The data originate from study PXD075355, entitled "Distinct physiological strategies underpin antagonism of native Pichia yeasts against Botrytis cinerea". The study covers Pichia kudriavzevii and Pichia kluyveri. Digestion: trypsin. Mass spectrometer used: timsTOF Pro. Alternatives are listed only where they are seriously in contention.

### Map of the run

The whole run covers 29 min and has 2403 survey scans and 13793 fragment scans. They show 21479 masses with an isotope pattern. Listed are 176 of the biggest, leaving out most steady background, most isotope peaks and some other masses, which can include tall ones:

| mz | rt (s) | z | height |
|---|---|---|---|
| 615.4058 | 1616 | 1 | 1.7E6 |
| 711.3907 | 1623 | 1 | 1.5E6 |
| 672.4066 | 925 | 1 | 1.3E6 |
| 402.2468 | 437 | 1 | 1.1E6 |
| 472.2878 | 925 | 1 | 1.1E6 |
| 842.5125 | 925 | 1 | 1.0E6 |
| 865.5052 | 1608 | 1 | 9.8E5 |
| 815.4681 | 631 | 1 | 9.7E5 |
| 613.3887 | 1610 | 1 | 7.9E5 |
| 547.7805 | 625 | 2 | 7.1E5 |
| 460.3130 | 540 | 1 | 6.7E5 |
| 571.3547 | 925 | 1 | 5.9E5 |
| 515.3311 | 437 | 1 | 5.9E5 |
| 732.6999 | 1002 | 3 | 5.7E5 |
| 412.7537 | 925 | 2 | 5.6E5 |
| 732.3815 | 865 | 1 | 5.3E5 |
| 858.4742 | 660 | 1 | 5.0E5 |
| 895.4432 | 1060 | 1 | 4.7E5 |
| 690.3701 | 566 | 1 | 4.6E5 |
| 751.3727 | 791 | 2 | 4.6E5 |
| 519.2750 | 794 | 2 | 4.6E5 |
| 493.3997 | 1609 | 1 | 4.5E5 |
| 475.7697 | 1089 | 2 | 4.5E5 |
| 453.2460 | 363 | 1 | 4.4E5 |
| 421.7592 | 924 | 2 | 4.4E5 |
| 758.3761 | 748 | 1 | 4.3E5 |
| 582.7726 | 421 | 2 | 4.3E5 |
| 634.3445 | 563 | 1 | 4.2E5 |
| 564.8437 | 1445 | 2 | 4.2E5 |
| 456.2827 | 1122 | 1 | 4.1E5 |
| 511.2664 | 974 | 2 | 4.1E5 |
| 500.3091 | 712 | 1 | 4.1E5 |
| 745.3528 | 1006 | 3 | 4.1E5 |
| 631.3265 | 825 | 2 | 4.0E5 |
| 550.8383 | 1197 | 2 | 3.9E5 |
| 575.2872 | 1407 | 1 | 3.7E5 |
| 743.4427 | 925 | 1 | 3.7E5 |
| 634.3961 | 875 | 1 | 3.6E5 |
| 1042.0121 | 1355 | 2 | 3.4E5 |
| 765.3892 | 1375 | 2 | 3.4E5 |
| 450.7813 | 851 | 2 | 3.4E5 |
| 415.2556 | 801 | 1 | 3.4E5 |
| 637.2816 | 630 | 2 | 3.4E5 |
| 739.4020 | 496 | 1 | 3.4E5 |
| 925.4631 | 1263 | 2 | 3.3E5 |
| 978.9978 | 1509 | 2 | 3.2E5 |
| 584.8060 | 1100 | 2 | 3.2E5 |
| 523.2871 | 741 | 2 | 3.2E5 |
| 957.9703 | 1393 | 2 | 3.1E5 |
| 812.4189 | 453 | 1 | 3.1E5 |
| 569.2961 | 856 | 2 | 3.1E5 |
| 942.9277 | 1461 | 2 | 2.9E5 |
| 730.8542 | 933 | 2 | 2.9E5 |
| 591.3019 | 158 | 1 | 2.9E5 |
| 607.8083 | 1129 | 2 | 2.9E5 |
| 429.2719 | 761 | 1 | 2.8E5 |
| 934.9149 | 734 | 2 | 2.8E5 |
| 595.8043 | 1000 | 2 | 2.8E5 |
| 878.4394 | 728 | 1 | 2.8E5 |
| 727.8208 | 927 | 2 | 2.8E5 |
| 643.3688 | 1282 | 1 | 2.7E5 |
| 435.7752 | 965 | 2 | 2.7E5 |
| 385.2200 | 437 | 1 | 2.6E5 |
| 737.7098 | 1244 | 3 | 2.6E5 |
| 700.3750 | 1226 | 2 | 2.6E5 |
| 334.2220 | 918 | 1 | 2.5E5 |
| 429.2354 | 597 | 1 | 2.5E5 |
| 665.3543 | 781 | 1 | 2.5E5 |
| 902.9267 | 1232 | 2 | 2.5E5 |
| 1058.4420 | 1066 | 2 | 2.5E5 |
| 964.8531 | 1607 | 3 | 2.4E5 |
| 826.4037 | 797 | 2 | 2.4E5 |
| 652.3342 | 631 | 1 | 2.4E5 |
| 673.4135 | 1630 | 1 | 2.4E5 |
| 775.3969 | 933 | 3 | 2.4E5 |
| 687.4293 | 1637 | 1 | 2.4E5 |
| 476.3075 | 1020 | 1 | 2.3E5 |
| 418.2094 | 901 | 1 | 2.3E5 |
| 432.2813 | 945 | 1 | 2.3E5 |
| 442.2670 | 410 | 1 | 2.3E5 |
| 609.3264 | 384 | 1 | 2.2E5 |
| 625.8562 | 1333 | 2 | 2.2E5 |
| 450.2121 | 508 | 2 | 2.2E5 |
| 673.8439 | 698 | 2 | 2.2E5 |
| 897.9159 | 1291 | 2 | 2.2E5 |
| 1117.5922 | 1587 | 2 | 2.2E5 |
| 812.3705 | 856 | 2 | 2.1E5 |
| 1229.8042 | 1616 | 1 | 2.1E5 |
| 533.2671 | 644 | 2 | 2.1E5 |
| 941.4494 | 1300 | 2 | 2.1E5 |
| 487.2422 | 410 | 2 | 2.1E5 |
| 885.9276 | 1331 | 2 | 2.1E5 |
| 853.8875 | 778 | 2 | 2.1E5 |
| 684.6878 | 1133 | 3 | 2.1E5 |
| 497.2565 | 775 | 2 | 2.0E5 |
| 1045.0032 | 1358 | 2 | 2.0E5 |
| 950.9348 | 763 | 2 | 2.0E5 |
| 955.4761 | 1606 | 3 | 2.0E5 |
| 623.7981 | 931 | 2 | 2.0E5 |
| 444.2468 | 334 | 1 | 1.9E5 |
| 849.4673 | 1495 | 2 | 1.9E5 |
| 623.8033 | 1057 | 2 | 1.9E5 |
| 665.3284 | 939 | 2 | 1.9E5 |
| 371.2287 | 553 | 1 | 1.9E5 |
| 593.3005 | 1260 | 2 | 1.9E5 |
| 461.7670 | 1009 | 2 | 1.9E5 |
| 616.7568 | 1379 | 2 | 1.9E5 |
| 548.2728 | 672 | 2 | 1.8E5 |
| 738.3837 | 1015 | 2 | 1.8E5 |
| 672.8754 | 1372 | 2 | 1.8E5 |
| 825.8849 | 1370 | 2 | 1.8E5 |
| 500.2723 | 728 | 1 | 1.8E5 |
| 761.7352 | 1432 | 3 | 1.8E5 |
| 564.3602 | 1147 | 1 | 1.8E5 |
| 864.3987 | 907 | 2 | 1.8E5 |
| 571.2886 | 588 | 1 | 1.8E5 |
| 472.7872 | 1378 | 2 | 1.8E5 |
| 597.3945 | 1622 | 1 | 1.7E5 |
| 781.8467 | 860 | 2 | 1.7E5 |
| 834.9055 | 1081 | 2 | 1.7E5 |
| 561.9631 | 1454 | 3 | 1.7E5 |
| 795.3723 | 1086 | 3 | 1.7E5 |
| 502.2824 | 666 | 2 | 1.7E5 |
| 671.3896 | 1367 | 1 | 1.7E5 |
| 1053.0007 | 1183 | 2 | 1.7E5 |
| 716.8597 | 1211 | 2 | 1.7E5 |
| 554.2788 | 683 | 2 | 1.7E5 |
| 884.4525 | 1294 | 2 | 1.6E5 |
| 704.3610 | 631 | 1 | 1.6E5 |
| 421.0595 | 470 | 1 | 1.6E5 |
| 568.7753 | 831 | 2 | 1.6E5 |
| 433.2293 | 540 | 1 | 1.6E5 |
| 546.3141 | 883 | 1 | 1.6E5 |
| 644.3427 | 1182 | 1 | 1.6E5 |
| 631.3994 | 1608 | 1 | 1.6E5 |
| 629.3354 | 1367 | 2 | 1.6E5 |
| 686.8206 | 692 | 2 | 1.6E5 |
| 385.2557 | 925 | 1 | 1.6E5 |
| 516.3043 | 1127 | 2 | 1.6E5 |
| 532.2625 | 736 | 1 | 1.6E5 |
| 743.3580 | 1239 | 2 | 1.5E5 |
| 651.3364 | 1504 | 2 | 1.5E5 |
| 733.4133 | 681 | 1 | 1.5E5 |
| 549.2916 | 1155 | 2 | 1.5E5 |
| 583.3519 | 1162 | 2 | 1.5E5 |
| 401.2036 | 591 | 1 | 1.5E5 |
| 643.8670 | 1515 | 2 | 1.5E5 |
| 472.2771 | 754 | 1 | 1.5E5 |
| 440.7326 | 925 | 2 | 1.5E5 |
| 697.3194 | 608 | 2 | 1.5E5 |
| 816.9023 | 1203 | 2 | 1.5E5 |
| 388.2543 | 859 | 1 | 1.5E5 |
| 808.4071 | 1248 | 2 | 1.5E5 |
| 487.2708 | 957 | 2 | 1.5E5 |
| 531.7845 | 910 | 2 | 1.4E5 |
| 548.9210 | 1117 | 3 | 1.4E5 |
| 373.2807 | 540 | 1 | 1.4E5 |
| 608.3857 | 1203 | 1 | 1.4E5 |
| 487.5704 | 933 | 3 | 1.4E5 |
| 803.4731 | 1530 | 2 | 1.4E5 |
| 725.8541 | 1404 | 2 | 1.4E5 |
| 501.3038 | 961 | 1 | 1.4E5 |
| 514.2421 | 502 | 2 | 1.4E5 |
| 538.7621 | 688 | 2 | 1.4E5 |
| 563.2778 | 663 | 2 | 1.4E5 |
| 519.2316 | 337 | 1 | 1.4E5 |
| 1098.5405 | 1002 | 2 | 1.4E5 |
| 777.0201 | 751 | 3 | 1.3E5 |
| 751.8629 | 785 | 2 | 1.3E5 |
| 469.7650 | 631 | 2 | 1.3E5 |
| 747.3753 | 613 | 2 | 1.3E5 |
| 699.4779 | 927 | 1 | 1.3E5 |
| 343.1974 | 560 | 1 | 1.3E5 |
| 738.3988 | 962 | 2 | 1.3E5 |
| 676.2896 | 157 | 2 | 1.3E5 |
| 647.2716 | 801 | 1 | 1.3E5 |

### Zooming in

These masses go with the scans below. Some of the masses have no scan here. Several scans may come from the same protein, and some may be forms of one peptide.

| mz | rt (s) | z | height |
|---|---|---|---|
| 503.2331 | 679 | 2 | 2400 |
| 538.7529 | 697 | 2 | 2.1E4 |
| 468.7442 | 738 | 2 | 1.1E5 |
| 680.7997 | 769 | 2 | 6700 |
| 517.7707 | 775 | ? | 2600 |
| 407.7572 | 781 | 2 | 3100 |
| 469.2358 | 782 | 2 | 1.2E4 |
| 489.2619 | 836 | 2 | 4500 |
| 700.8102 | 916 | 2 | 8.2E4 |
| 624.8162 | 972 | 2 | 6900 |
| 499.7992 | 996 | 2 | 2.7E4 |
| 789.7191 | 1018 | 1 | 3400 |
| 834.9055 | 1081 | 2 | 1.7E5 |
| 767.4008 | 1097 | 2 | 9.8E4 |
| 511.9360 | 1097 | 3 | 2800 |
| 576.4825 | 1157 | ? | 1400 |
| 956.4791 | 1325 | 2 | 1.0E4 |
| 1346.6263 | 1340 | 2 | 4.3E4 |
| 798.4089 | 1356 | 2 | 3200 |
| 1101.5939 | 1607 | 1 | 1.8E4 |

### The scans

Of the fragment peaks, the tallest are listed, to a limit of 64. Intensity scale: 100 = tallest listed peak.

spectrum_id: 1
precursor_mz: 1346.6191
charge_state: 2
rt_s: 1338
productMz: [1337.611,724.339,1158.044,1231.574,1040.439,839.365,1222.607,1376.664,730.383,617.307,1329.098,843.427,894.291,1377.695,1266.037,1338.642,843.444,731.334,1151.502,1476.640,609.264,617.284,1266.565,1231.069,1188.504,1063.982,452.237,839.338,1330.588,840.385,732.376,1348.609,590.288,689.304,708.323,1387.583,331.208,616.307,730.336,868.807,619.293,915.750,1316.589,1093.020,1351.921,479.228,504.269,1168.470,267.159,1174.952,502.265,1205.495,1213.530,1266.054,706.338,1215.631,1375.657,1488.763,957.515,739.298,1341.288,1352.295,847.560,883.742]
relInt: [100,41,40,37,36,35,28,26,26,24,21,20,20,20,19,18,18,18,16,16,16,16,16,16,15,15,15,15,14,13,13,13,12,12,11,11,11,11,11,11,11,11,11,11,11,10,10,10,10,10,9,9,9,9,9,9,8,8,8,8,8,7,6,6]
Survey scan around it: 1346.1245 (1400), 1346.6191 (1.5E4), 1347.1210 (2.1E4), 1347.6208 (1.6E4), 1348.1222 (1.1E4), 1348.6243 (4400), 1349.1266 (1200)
ID: no reliable match
Some peaks fit a peptide that may have been co-isolated: MVFTSSADGGSYIC(cam)TGTLLNNGNSPK (2+), giving y5 502.265, y6 616.307, b8 839.365, y8 843.427, b11 1040.439, y12 1215.631, b13 1316.589, y13 1375.657

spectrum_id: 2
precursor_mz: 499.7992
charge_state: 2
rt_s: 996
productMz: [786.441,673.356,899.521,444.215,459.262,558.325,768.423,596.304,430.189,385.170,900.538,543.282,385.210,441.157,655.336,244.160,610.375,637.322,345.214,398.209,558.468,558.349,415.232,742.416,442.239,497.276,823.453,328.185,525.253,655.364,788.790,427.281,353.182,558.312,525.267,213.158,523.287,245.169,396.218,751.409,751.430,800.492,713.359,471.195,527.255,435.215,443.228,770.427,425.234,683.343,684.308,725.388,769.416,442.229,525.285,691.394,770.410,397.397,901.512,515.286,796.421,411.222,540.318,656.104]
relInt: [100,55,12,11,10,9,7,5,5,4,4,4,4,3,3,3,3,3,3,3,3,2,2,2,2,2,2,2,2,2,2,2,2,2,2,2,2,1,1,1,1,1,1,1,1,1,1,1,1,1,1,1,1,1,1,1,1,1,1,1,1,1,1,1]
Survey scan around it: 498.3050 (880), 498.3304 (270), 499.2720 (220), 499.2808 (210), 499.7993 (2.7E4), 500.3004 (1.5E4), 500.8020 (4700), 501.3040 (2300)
ID: VIIDVNTPK
How sure: 99%
Explained peaks:
- 213.158: b2
- 328.185: y3-NH3
- 345.214: y3
- 385.210: y7-NH3++
- 442.229: y4-NH3
- 459.262: y4
- 540.318: y5-H2O
- 558.325: y5
- 655.336: y6-H2O
- 673.356: y6
- 768.423: y7-H2O
- 769.416: y7-NH3
- 786.441: y7
- 899.521: y8

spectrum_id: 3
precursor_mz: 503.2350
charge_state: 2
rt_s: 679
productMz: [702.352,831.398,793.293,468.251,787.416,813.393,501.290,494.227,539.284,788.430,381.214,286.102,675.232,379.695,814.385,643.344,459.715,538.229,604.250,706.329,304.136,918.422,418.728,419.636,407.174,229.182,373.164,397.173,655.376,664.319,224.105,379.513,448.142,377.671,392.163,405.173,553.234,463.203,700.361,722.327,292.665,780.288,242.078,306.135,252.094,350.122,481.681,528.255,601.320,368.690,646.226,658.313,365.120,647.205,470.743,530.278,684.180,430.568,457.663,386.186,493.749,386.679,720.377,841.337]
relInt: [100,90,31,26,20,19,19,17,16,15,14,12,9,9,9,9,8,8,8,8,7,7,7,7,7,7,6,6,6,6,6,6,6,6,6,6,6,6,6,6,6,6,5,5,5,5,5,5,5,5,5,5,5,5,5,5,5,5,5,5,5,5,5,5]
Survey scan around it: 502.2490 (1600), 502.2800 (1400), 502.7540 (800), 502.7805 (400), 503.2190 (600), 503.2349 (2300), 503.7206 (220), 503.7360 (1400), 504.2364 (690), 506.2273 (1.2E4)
ID: SSEYASSFK
How sure: 90%
Explained peaks:
- 286.102: b3-H2O
- 381.214: y3
- 459.715: y8++
- 468.251: y4
- 494.227: precursor-H2O++
- 539.284: y5
- 702.352: y6
- 831.398: y7
- 841.337: b8-H2O
- 918.422: y8

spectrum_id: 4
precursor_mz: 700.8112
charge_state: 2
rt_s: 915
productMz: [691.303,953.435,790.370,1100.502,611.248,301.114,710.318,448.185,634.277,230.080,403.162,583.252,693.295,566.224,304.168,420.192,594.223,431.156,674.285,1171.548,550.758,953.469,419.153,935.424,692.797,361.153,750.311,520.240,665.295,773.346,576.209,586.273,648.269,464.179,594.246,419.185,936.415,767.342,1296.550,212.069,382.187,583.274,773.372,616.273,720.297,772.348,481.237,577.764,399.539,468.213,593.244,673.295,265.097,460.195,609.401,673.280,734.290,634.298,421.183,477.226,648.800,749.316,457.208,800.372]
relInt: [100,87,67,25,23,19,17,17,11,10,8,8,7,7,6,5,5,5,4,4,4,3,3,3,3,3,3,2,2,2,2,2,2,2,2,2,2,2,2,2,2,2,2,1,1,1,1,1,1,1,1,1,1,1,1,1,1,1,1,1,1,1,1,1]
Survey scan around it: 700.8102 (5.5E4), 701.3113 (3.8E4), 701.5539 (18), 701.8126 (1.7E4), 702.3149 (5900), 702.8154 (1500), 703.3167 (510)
ID: DNAFYVGNTDER
How sure: 99%
Explained peaks:
- 212.069: b2-H2O
- 230.080: b2
- 301.114: b3
- 419.185: y3
- 420.192: a4
- 431.156: b4-NH3
- 448.185: b4
- 468.213: y8-H2O++
- 477.226: y8++
- 520.240: y4
- 550.758: y9++
- 577.764: y10-NH3++
- 583.252: a5
- 586.273: y10++
- 593.244: b5-H2O
- 594.223: b5-NH3
- 611.248: b5
- 616.273: y5-H2O
- 634.277: y5
- 634.298: y11-H2O++
- 673.295: y6-H2O
- 674.285: y6-NH3
- 691.303: y6
- 693.295: b6-NH3
- 710.318: b6
- 749.316: b7-H2O
- 750.311: b7-NH3
- 767.342: b7
- 772.348: y7-H2O
- 773.346: y7-NH3
- 790.370: y7
- 935.424: y8-H2O
- 936.415: y8-NH3
- 953.435: y8
- 1100.502: y9
- 1171.548: y10

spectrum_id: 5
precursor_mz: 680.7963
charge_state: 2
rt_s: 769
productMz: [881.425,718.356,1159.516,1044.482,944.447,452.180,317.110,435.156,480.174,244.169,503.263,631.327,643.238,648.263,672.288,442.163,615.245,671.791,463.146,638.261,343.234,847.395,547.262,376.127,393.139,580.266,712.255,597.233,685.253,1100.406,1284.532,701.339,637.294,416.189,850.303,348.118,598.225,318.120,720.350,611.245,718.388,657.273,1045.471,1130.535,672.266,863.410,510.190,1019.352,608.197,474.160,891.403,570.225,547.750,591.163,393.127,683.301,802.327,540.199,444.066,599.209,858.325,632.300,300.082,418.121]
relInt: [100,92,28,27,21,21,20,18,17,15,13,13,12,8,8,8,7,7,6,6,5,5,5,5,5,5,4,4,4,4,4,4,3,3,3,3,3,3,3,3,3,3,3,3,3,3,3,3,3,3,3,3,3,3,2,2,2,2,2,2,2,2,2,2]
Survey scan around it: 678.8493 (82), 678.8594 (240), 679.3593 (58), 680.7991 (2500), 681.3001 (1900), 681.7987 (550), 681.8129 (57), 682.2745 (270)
ID: SNDYYSQC(cam)VPK
How sure: 99%
Explained peaks:
- 244.169: y2
- 300.082: b3-NH3
- 317.110: b3
- 343.234: y3
- 376.127: int(SQC(cam))
- 393.139: int(NDY)
- 442.163: int(DYY)
- 452.180: a4
- 463.146: b4-NH3
- 480.174: b4
- 503.263: y4
- 580.266: y9++
- 615.245: a5
- 631.327: y5
- 643.238: b5
- 671.791: precursor-H2O++
- 672.288: precursor-NH3++
- 701.339: y6-NH3
- 712.255: b6-H2O
- 718.356: y6
- 858.325: b7
- 863.410: y7-H2O
- 881.425: y7
- 1044.482: y8
- 1100.406: b9-NH3
- 1159.516: y9

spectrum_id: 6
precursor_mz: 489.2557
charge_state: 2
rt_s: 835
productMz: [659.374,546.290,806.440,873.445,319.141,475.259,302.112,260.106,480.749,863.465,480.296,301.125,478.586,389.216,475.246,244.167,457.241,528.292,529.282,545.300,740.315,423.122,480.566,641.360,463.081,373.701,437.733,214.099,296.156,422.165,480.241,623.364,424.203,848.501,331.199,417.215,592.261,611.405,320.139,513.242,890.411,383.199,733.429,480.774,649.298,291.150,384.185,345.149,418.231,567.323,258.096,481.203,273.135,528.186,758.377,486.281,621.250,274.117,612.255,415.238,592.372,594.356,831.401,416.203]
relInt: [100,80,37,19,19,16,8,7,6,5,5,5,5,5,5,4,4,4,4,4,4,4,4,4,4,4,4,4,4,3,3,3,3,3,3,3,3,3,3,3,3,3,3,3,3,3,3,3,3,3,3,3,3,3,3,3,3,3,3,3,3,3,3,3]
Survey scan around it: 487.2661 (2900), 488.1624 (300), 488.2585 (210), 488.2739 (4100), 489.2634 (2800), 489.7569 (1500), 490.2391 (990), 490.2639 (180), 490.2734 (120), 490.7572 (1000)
ID: NGFLAGSSPK
How sure: 99%
Explained peaks:
- 244.167: y2
- 302.112: b3-NH3
- 319.141: b3
- 331.199: y3
- 418.231: y4
- 457.241: y5-H2O
- 480.749: precursor-NH3++
- 546.290: y6
- 641.360: y7-H2O
- 659.374: y7
- 806.440: y8
- 831.401: b9
- 863.465: y9

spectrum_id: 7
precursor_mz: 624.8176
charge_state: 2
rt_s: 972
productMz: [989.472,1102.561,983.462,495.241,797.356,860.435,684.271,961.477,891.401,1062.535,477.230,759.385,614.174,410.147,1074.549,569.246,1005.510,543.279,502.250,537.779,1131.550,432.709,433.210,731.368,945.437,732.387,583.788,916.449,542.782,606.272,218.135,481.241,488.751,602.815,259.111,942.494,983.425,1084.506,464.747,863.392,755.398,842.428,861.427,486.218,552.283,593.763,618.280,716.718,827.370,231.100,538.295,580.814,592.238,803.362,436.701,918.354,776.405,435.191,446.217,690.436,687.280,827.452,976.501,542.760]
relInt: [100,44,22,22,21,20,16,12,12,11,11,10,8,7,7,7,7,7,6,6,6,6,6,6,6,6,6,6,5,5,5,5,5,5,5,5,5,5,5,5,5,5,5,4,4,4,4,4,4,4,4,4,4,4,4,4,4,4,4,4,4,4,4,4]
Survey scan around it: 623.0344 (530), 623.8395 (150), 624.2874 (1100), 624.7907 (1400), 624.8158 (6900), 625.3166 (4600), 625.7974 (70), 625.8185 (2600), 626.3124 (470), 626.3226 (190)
ID: VSGDRPFTEIQ
How sure: 99%
Explained peaks:
- 231.100: int(TE)
- 495.241: b9++
- 542.782: b10-H2O++
- 543.279: b10-H2O++ isotope
- 759.385: b7
- 842.428: b8-H2O
- 860.435: b8
- 961.477: a9
- 989.472: b9
- 1005.510: y8
- 1062.535: y9
- 1102.561: b10
- 1131.550: y10-H2O

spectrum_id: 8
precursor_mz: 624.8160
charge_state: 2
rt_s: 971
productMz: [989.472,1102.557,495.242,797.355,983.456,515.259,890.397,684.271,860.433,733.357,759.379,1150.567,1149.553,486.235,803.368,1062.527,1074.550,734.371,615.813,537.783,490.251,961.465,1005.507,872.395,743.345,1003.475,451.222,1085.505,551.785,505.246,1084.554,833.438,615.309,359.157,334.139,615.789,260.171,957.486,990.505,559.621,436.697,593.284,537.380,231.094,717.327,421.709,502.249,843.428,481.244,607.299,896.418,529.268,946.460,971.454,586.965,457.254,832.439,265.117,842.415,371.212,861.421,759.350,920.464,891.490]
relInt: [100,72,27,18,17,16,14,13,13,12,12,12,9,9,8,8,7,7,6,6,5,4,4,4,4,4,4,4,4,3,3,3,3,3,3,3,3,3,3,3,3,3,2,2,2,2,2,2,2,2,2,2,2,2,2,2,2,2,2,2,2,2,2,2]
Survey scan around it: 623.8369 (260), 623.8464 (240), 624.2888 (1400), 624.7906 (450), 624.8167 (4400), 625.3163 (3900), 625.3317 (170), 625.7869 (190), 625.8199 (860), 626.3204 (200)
Same precursor as scan 7 and at about the same time. Shared peaks include that scan's b7, b8, b9, b9++, b10, y8 and y9.
ID: VSGDRPFTEIQ
How sure: 99%
Explained peaks:
- 359.157: b4
- 421.709: b8-H2O++
- 486.235: b9-H2O++
- 490.251: y4
- 495.242: b9++
- 515.259: b5
- 551.785: b10++
- 615.813: precursor-H2O++
- 734.371: y6
- 759.379: b7
- 832.439: a8
- 842.415: b8-H2O
- 860.433: b8
- 971.454: b9-H2O
- 989.472: b9
- 1005.507: y8
- 1062.527: y9
- 1084.554: b10-H2O
- 1102.557: b10
- 1149.553: y10
- 1150.567: y10 isotope

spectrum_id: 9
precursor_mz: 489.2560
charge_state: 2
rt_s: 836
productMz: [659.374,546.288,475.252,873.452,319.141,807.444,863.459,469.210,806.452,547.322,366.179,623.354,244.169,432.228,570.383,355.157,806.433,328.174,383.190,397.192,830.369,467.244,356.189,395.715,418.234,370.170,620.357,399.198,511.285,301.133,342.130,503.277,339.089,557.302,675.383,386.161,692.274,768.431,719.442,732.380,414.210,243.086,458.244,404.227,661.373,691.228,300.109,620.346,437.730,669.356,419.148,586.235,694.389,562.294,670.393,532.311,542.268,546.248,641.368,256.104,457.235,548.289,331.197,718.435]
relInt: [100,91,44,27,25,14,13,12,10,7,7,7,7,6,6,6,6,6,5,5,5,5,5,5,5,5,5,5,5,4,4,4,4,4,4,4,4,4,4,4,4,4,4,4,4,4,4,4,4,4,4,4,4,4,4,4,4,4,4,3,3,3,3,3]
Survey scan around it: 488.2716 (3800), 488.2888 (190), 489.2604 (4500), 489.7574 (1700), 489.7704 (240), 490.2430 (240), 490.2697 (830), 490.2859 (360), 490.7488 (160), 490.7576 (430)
Same precursor as scan 6 and at about the same time. The peaks in common include scan 6's b3, y2, y3, y4, y6, y7, y8 and y9.
ID: NGFLAGSSPK
How sure: 99%
Explained peaks:
- 244.169: y2
- 301.133: b3-H2O
- 319.141: b3
- 331.197: y3
- 404.227: a4
- 414.210: b4-H2O
- 418.234: y4
- 432.228: b4
- 457.235: y5-H2O
- 475.252: y5
- 542.268: b6-H2O
- 546.288: y6
- 641.368: y7-H2O
- 659.374: y7
- 806.433: y8
- 863.459: y9

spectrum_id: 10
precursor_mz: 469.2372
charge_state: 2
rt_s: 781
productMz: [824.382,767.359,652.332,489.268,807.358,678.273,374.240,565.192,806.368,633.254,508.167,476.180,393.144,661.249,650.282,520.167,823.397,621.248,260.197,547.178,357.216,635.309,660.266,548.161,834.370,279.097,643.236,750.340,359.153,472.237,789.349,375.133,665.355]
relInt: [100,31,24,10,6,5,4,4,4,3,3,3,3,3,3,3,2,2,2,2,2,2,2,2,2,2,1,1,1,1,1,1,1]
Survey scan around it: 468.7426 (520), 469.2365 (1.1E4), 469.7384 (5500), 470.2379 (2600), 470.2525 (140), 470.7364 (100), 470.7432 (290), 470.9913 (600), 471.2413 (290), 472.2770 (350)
ID: LGDYN(deam)NLK
How sure: 85%
Next best: LGDYNN(deam)LK - 15%
Positional isomers that this scan does not fully resolve.
Explained peaks under the best match:
- 260.197: y2
- 279.097: int(DY)
- 357.216: y3-NH3
- 374.240: y3
- 393.144: int(YN(deam)N)
- 472.237: y4-NH3
- 489.268: y4
- 508.167: int(DYN(deam)N)
- 635.309: y5-NH3
- 650.282: a6
- 652.332: y5
- 660.266: b6-H2O
- 661.249: b6-NH3
- 678.273: b6
- 767.359: y6
- 806.368: y7-H2O
- 807.358: y7-NH3
- 824.382: y7

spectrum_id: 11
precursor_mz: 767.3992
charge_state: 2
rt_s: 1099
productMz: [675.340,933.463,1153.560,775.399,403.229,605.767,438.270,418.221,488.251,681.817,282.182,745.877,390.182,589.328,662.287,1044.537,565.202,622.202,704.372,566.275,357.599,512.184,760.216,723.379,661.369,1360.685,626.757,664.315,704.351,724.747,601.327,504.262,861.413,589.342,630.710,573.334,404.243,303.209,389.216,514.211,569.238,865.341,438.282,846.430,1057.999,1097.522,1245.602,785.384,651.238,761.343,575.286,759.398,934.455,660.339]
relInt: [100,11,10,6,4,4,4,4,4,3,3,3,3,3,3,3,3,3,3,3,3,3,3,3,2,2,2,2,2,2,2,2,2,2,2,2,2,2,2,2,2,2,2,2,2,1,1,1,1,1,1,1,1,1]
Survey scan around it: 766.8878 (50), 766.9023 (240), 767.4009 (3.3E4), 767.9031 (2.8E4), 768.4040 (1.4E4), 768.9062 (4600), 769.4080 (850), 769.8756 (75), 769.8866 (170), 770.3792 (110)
ID: AIPVGYSAADVSEVR
How sure: 99%
Explained peaks:
- 282.182: b3
- 403.229: y3
- 438.270: b5
- 573.334: a6
- 589.328: y5
- 601.327: b6
- 675.340: y13++
- 704.351: y6
- 723.379: y14-NH3++
- 759.398: b8
- 775.399: y7
- 846.430: y8
- 933.463: y9
- 1044.537: b11
- 1153.560: y11

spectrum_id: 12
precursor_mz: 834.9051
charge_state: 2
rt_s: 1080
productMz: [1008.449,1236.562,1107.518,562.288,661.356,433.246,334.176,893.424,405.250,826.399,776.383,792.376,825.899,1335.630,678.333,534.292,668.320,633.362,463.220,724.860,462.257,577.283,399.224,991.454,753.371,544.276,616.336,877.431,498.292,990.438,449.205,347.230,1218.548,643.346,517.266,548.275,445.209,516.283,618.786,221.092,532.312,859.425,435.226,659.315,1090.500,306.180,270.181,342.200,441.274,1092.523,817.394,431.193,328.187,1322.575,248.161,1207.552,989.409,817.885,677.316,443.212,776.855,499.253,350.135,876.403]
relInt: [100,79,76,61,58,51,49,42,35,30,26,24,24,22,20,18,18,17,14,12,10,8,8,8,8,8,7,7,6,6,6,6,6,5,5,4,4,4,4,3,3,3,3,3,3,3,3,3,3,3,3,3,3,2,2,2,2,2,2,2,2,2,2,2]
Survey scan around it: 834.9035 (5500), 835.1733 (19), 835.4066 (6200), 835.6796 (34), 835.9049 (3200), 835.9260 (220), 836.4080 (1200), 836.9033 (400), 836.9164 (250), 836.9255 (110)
ID: YGLVEVDTNTDDVTK
How sure: 99%
Explained peaks:
- 221.092: b2
- 248.161: y2
- 270.181: int(GLV)
- 306.180: a3
- 328.187: int(VEV)
- 334.176: b3
- 347.230: y3
- 399.224: int(GLVE)
- 405.250: a4
- 433.246: b4
- 441.274: int(LVEV)
- 443.212: int(VEVD)
- 462.257: y4
- 534.292: a5
- 544.276: b5-H2O
- 562.288: b5
- 577.283: y5
- 618.786: y11++
- 633.362: a6
- 643.346: b6-H2O
- 659.315: y12-H2O++
- 661.356: b6
- 668.320: y12++
- 678.333: y6
- 724.860: y13++
- 753.371: y14++
- 776.383: b7
- 792.376: y7
- 825.899: precursor-H2O++
- 826.399: precursor-H2O++ isotope
- 859.425: b8-H2O
- 876.403: y8-NH3
- 877.431: b8
- 893.424: y8
- 990.438: y9-H2O
- 1008.449: y9
- 1090.500: y10-NH3
- 1092.523: b10
- 1107.518: y10
- 1207.552: b11
- 1218.548: y11-H2O
- 1236.562: y11
- 1322.575: b12
- 1335.630: y12

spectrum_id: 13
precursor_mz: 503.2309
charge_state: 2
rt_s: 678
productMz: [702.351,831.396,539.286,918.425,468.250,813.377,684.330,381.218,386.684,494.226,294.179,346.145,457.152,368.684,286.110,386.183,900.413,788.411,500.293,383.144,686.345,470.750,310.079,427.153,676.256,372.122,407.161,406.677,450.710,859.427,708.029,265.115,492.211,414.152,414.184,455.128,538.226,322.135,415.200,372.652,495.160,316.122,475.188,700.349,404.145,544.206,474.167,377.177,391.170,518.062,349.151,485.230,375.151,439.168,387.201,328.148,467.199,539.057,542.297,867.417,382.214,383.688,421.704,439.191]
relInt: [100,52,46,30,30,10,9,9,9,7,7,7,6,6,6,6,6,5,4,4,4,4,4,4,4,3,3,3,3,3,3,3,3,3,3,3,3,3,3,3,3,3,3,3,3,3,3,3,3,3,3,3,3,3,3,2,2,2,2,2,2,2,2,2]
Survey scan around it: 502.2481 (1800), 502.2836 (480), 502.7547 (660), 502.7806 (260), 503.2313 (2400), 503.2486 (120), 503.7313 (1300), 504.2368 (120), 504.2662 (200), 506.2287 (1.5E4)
The same precursor as scan 3 and at about the same time. The peaks in common include that scan's y3, y4, y5, y6, y7 and y8.
ID: SSEYASSFK
How sure: 99%
Explained peaks:
- 286.110: b3-H2O
- 294.179: y2
- 381.218: y3
- 450.710: y8-H2O++
- 468.250: y4
- 494.226: precursor-H2O++
- 538.226: b5
- 539.286: y5
- 684.330: y6-H2O
- 702.351: y6
- 813.377: y7-H2O
- 831.396: y7
- 900.413: y8-H2O
- 918.425: y8

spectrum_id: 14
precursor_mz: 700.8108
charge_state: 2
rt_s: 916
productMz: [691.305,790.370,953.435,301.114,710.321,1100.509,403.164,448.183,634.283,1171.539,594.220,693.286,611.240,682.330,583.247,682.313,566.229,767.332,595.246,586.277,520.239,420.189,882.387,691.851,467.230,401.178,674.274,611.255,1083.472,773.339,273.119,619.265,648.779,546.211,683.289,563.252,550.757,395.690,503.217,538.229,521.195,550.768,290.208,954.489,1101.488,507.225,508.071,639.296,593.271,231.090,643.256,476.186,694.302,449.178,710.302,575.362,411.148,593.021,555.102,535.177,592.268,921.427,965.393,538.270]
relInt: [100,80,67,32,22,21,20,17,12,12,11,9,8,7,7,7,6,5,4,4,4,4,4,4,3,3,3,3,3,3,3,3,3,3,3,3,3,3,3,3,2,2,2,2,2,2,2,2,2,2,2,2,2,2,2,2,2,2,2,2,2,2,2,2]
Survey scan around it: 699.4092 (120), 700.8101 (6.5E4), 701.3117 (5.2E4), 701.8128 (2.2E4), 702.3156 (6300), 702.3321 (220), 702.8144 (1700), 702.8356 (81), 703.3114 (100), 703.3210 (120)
Same precursor as scan 4 and at about the same time. Shared peaks include scan 4's y5, y6, y7, y8, y9, y9++, y10 and y10++.
ID: DNAFYVGNTDER
How sure: 99%
Explained peaks:
- 273.119: a3
- 301.114: b3
- 395.690: y7++
- 401.178: y3-H2O
- 420.189: a4
- 448.183: b4
- 467.230: int(FYVG)
- 503.217: y4-NH3
- 520.239: y4
- 550.757: y9++
- 586.277: y10++
- 594.220: b5-NH3
- 611.240: b5
- 634.283: y5
- 674.274: y6-NH3
- 691.305: y6
- 693.286: b6-NH3
- 710.321: b6
- 767.332: b7
- 773.339: y7-NH3
- 790.370: y7
- 953.435: y8
- 965.393: b9-NH3
- 1083.472: y9-NH3
- 1100.509: y9
- 1171.539: y10

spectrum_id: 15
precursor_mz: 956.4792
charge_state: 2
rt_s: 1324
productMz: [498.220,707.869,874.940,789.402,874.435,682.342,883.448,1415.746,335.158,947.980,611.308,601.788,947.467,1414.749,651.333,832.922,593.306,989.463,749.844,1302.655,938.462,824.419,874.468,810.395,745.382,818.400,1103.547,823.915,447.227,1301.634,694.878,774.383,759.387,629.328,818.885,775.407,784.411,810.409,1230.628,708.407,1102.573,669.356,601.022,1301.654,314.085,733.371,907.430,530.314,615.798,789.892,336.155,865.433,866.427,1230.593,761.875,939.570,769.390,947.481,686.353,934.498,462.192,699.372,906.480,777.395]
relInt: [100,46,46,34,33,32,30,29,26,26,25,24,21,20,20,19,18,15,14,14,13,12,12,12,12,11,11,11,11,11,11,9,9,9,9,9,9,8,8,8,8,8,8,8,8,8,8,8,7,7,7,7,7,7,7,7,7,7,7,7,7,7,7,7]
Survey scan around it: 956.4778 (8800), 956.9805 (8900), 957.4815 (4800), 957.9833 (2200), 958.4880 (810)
Relative to scan 7, this peptide measures about 663.32 Da heavier. Shared peaks include that scan's b7, b9 and b10.
ID: VSGDRPFTEIQAIYSTQ
How sure: 99%
Explained peaks:
- 335.158: y3
- 498.220: y4
- 611.308: y5
- 615.798: b11++
- 651.333: b12++
- 682.342: y6
- 707.869: b13++
- 759.387: b7
- 777.395: y13++
- 789.402: b14++
- 810.395: y7
- 823.915: b15-H2O++
- 824.419: b15-NH3++
- 832.922: b15++
- 874.435: b16-H2O++
- 874.940: b16-NH3++
- 883.448: b16++
- 947.467: precursor-H2O++
- 947.980: precursor-NH3++
- 989.463: b9
- 1102.573: b10
- 1230.628: b11
- 1301.654: b12
- 1414.749: b13
- 1415.746: b13 isotope

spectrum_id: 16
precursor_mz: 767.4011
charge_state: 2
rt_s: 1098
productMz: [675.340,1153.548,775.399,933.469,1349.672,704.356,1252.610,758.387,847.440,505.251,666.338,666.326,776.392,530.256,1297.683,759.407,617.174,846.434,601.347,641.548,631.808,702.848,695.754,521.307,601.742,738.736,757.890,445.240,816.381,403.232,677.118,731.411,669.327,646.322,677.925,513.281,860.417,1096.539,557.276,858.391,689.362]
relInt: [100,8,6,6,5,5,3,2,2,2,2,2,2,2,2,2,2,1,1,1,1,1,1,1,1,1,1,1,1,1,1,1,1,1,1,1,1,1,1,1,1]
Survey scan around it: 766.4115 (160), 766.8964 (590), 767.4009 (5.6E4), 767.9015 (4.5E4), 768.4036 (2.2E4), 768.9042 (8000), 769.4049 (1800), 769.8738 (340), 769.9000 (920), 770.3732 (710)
Same precursor as scan 11 and at about the same time. The peaks in common include scan 11's b8, y3, y6, y7, y8, y9, y11 and y13++.
ID: AIPVGYSAADVSEVR
How sure: 99%
Explained peaks:
- 403.232: y3
- 666.338: y13-H2O++
- 675.340: y13++
- 704.356: y6
- 731.411: a8
- 758.387: precursor-H2O++
- 759.407: b8
- 775.399: y7
- 846.434: y8
- 933.469: y9
- 1096.539: y10
- 1153.548: y11
- 1252.610: y12
- 1349.672: y13

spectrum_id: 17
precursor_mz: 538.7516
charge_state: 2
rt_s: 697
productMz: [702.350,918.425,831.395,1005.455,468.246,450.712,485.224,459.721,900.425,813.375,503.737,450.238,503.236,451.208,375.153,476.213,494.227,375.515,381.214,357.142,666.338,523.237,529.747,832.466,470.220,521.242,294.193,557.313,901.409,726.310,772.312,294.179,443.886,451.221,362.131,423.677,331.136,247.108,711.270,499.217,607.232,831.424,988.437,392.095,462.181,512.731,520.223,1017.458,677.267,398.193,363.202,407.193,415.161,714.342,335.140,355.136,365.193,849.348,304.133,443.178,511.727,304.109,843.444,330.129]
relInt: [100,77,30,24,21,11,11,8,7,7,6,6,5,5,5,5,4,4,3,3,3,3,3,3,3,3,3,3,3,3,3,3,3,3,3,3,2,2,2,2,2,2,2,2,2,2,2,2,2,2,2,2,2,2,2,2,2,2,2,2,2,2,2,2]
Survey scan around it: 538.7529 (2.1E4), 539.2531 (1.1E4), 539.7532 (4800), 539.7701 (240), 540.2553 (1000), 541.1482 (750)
Relative to scan 3, this peptide measures about 71.03 Da heavier. Recurring here: scan 3's y3, y4, y6, y7, y8 and y8++.
ID: ASSEYASSFK
How sure: 99%
Explained peaks:
- 294.179: y2
- 357.142: b4-H2O
- 363.202: y3-H2O
- 375.153: b4
- 381.214: y3
- 407.193: y7-H2O++
- 450.238: y4-H2O
- 450.712: y8-H2O++
- 451.208: y8-NH3++
- 451.221: y4-NH3
- 459.721: y8++
- 468.246: y4
- 494.227: y9-H2O++
- 503.236: y9++
- 503.737: y9++ isotope
- 529.747: precursor-H2O++
- 702.350: y6
- 813.375: y7-H2O
- 831.395: y7
- 900.425: y8-H2O
- 901.409: y8-NH3
- 918.425: y8
- 988.437: y9-NH3
- 1005.455: y9

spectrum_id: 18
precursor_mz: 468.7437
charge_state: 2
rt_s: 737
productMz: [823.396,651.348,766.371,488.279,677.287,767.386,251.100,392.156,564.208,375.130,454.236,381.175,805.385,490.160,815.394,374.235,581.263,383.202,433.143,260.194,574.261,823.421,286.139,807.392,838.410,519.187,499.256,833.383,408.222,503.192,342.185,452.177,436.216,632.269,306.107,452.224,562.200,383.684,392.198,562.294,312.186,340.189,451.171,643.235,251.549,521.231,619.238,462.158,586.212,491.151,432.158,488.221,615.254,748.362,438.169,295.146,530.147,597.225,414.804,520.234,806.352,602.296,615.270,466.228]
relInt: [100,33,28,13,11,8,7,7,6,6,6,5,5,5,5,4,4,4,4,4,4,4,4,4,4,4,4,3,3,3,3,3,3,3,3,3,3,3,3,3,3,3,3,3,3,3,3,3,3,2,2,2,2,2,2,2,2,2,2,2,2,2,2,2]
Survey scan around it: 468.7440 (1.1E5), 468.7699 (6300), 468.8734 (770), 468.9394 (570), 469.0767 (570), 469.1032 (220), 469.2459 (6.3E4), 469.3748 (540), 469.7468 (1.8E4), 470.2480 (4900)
Compared with scan 10, this peptide measures about 0.99 Da lighter. Shared peaks include that scan's y2 and y3. Shifted by that mass: scan 10's b6 to 677.287, y4 to 488.279, y5 to 651.348, y6 to 766.371, y7 to 823.396.
ID: LGDYNNLK
How sure: 99%
Explained peaks:
- 260.194: y2
- 286.139: b3
- 374.235: y3
- 383.684: y6++
- 392.156: int(YNN)
- 488.279: y4
- 651.348: y5
- 677.287: b6
- 748.362: y6-H2O
- 766.371: y6
- 805.385: y7-H2O
- 806.352: y7-NH3
- 823.396: y7

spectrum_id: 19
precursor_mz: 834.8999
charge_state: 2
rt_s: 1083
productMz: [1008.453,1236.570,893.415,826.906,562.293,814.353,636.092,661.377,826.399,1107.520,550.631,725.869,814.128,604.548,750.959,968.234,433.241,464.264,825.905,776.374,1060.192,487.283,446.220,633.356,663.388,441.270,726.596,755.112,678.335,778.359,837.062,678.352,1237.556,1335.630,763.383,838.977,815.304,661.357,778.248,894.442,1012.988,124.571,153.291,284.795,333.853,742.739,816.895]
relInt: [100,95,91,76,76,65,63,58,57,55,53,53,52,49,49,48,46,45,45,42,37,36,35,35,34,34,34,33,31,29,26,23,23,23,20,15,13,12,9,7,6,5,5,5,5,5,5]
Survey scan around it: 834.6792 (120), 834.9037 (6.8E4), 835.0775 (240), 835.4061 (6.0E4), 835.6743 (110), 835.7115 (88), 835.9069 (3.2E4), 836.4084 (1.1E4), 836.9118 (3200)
Same precursor as scan 12 and at about the same time. Recurring here: scan 12's b6, b7, y6, y8, y9, y10, y11 and y12.
ID: YGLVEVDTNTDDVTK
How sure: 90%
Explained peaks:
- 433.241: b4
- 441.270: int(LVEV)
- 562.293: b5
- 661.357: b6
- 678.335: y6
- 776.374: b7
- 825.905: precursor-H2O++
- 826.399: precursor-NH3++
- 826.906: precursor-NH3++ isotope
- 893.415: y8
- 1008.453: y9
- 1107.520: y10
- 1236.570: y11
- 1335.630: y12

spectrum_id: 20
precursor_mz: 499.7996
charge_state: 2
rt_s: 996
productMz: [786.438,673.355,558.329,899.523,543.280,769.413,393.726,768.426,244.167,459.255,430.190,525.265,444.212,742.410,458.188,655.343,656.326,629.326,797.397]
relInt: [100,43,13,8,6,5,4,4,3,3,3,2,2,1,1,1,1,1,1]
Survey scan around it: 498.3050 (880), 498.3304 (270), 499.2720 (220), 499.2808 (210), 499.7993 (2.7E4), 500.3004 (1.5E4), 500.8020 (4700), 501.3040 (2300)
The same precursor as scan 2 and at about the same time. The peaks in common include that scan's y4, y5, y6, y7 and y8.
ID: VIIDVNTPK
How sure: 99%
Explained peaks:
- 244.167: y2
- 393.726: y7++
- 459.255: y4
- 558.329: y5
- 655.343: y6-H2O
- 656.326: y6-NH3
- 673.355: y6
- 768.426: y7-H2O
- 769.413: y7-NH3
- 786.438: y7
- 899.523: y8

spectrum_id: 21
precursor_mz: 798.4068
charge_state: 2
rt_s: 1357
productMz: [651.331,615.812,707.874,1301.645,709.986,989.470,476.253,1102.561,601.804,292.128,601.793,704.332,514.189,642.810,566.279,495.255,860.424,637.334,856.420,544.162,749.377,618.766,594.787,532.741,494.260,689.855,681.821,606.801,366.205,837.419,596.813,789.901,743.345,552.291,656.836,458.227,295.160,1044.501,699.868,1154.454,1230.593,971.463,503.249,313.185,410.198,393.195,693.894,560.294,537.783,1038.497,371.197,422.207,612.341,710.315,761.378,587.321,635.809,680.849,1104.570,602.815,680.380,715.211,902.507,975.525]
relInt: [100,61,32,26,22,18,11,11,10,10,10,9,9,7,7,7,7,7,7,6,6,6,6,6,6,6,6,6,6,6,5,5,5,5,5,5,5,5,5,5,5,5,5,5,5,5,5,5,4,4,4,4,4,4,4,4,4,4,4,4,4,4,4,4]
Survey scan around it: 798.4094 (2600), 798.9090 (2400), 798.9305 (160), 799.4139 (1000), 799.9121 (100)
Against scan 15, the neutral mass is about 316.14 Da lighter. The peaks in common include scan 15's b9, b10, b11++, b12, b12++ and b13++. Moved by the same mass: scan 15's y5 to 295.160 (y2 here), y6 to 366.205 (y3 here), y7 to 494.260 (y4 here).
ID: VSGDRPFTEIQAIY
How sure: 99%
Explained peaks:
- 295.160: y2
- 313.185: int(IQA)
- 366.205: y3
- 422.207: b8-NH3++
- 476.253: y4-H2O
- 494.260: y4
- 606.801: b11-H2O++
- 615.812: b11++
- 642.810: b12-NH3++
- 651.331: b12++
- 707.874: b13++
- 789.901: precursor-NH3++
- 837.419: y7
- 860.424: b8
- 971.463: b9-H2O
- 989.470: b9
- 1102.561: b10
- 1230.593: b11
- 1301.645: b12

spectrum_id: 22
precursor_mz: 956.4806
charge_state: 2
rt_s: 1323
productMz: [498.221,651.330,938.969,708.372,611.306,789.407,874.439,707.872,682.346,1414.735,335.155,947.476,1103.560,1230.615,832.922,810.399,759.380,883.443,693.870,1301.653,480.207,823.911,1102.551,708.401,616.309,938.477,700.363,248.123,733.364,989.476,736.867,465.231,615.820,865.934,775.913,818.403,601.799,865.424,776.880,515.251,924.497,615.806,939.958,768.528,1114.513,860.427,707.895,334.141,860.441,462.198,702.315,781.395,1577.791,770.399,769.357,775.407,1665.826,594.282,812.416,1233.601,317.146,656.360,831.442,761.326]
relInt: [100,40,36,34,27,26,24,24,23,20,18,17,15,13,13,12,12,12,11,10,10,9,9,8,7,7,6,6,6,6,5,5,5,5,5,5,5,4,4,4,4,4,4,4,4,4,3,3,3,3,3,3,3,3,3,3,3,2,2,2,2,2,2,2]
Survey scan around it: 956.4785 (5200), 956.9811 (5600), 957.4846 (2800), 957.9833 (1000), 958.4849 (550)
Same precursor as scan 15 and at about the same time. Recurring here: that scan's b14++, b15++, b16++, y3, y4, y5, y6 and y7.
ID: VSGDRPFTEIQAIYSTQ
How sure: 99%
Explained peaks:
- 248.123: y2
- 317.146: y3-H2O
- 335.155: y3
- 480.207: y4-H2O
- 498.221: y4
- 515.251: b5
- 594.282: y5-NH3
- 611.306: y5
- 615.806: b11++
- 651.330: b12++
- 682.346: y6
- 707.872: b13++
- 708.372: b13++ isotope
- 759.380: b7
- 789.407: b14++
- 810.399: y7
- 823.911: b15-H2O++
- 832.922: b15++
- 860.427: b8
- 874.439: b16-H2O++
- 883.443: b16++
- 947.476: precursor-H2O++
- 989.476: b9
- 1102.551: b10
- 1230.615: b11
- 1301.653: b12
- 1414.735: b13
- 1577.791: b14

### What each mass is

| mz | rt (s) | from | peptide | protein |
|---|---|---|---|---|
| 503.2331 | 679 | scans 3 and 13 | SSEYASSFK | Flocculation protein FLO11 (A0A099NZM2) |
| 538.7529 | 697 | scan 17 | ASSEYASSFK | Flocculation protein FLO11 (A0A099NZM2) |
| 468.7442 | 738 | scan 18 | LGDYNNLK | 1,3-beta-glucanosyltransferase (A0A099NVX7) |
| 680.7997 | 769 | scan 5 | SNDYYSQC(cam)VPK | Flocculation protein FLO11 (A0A099NZM2) |
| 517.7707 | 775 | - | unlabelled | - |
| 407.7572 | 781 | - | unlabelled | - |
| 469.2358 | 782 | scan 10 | LGDYN(deam)NLK (site uncertain) | 1,3-beta-glucanosyltransferase (A0A099NVX7) |
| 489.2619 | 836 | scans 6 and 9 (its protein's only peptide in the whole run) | NGFLAGSSPK | MARVEL domain-containing protein (A0A1Z8JSS9) (rests on one peptide) |
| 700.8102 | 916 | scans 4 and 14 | DNAFYVGNTDER | 1,3-beta-glucanosyltransferase (A0A099NVX7) |
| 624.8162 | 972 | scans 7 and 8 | VSGDRPFTEIQ | 1,3-beta-glucanosyltransferase (A0A099NVX7) |
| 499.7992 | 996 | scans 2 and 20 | VIIDVNTPK | 1,3-beta-glucanosyltransferase (A0A099NVX7) |
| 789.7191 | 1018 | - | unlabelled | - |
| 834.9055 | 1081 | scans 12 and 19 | YGLVEVDTNTDDVTK | 1,3-beta-glucanosyltransferase (A0A099NVX7) |
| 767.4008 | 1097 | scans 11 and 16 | AIPVGYSAADVSEVR | 1,3-beta-glucanosyltransferase (A0A099NVX7) |
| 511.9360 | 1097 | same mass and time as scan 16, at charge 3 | AIPVGYSAADVSEVR | 1,3-beta-glucanosyltransferase (A0A099NVX7) |
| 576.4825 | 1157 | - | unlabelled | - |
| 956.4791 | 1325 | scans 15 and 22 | VSGDRPFTEIQAIYSTQ | 1,3-beta-glucanosyltransferase (A0A099NVX7) |
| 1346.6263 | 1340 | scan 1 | unlabelled | - |
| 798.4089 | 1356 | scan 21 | VSGDRPFTEIQAIY | 1,3-beta-glucanosyltransferase (A0A099NVX7) |
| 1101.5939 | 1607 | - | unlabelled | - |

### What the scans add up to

- Scans 2, 4, 7, 8, 10, 11, 12, 14, 15, 16, 18, 19, 20, 21 and 22: 8 peptides of 1,3-beta-glucanosyltransferase (JL09_g4726, A0A099NVX7). These scans cover residues 27-38, 104-112, 185-199, 261-277 and 297-319 of its 474 residues.
- Scans 3, 5, 13 and 17: 3 peptides of Flocculation protein FLO11 (BOH78_3500, A0A099NZM2). These scans cover residues 165-174 and 260-270 of its 343 residues.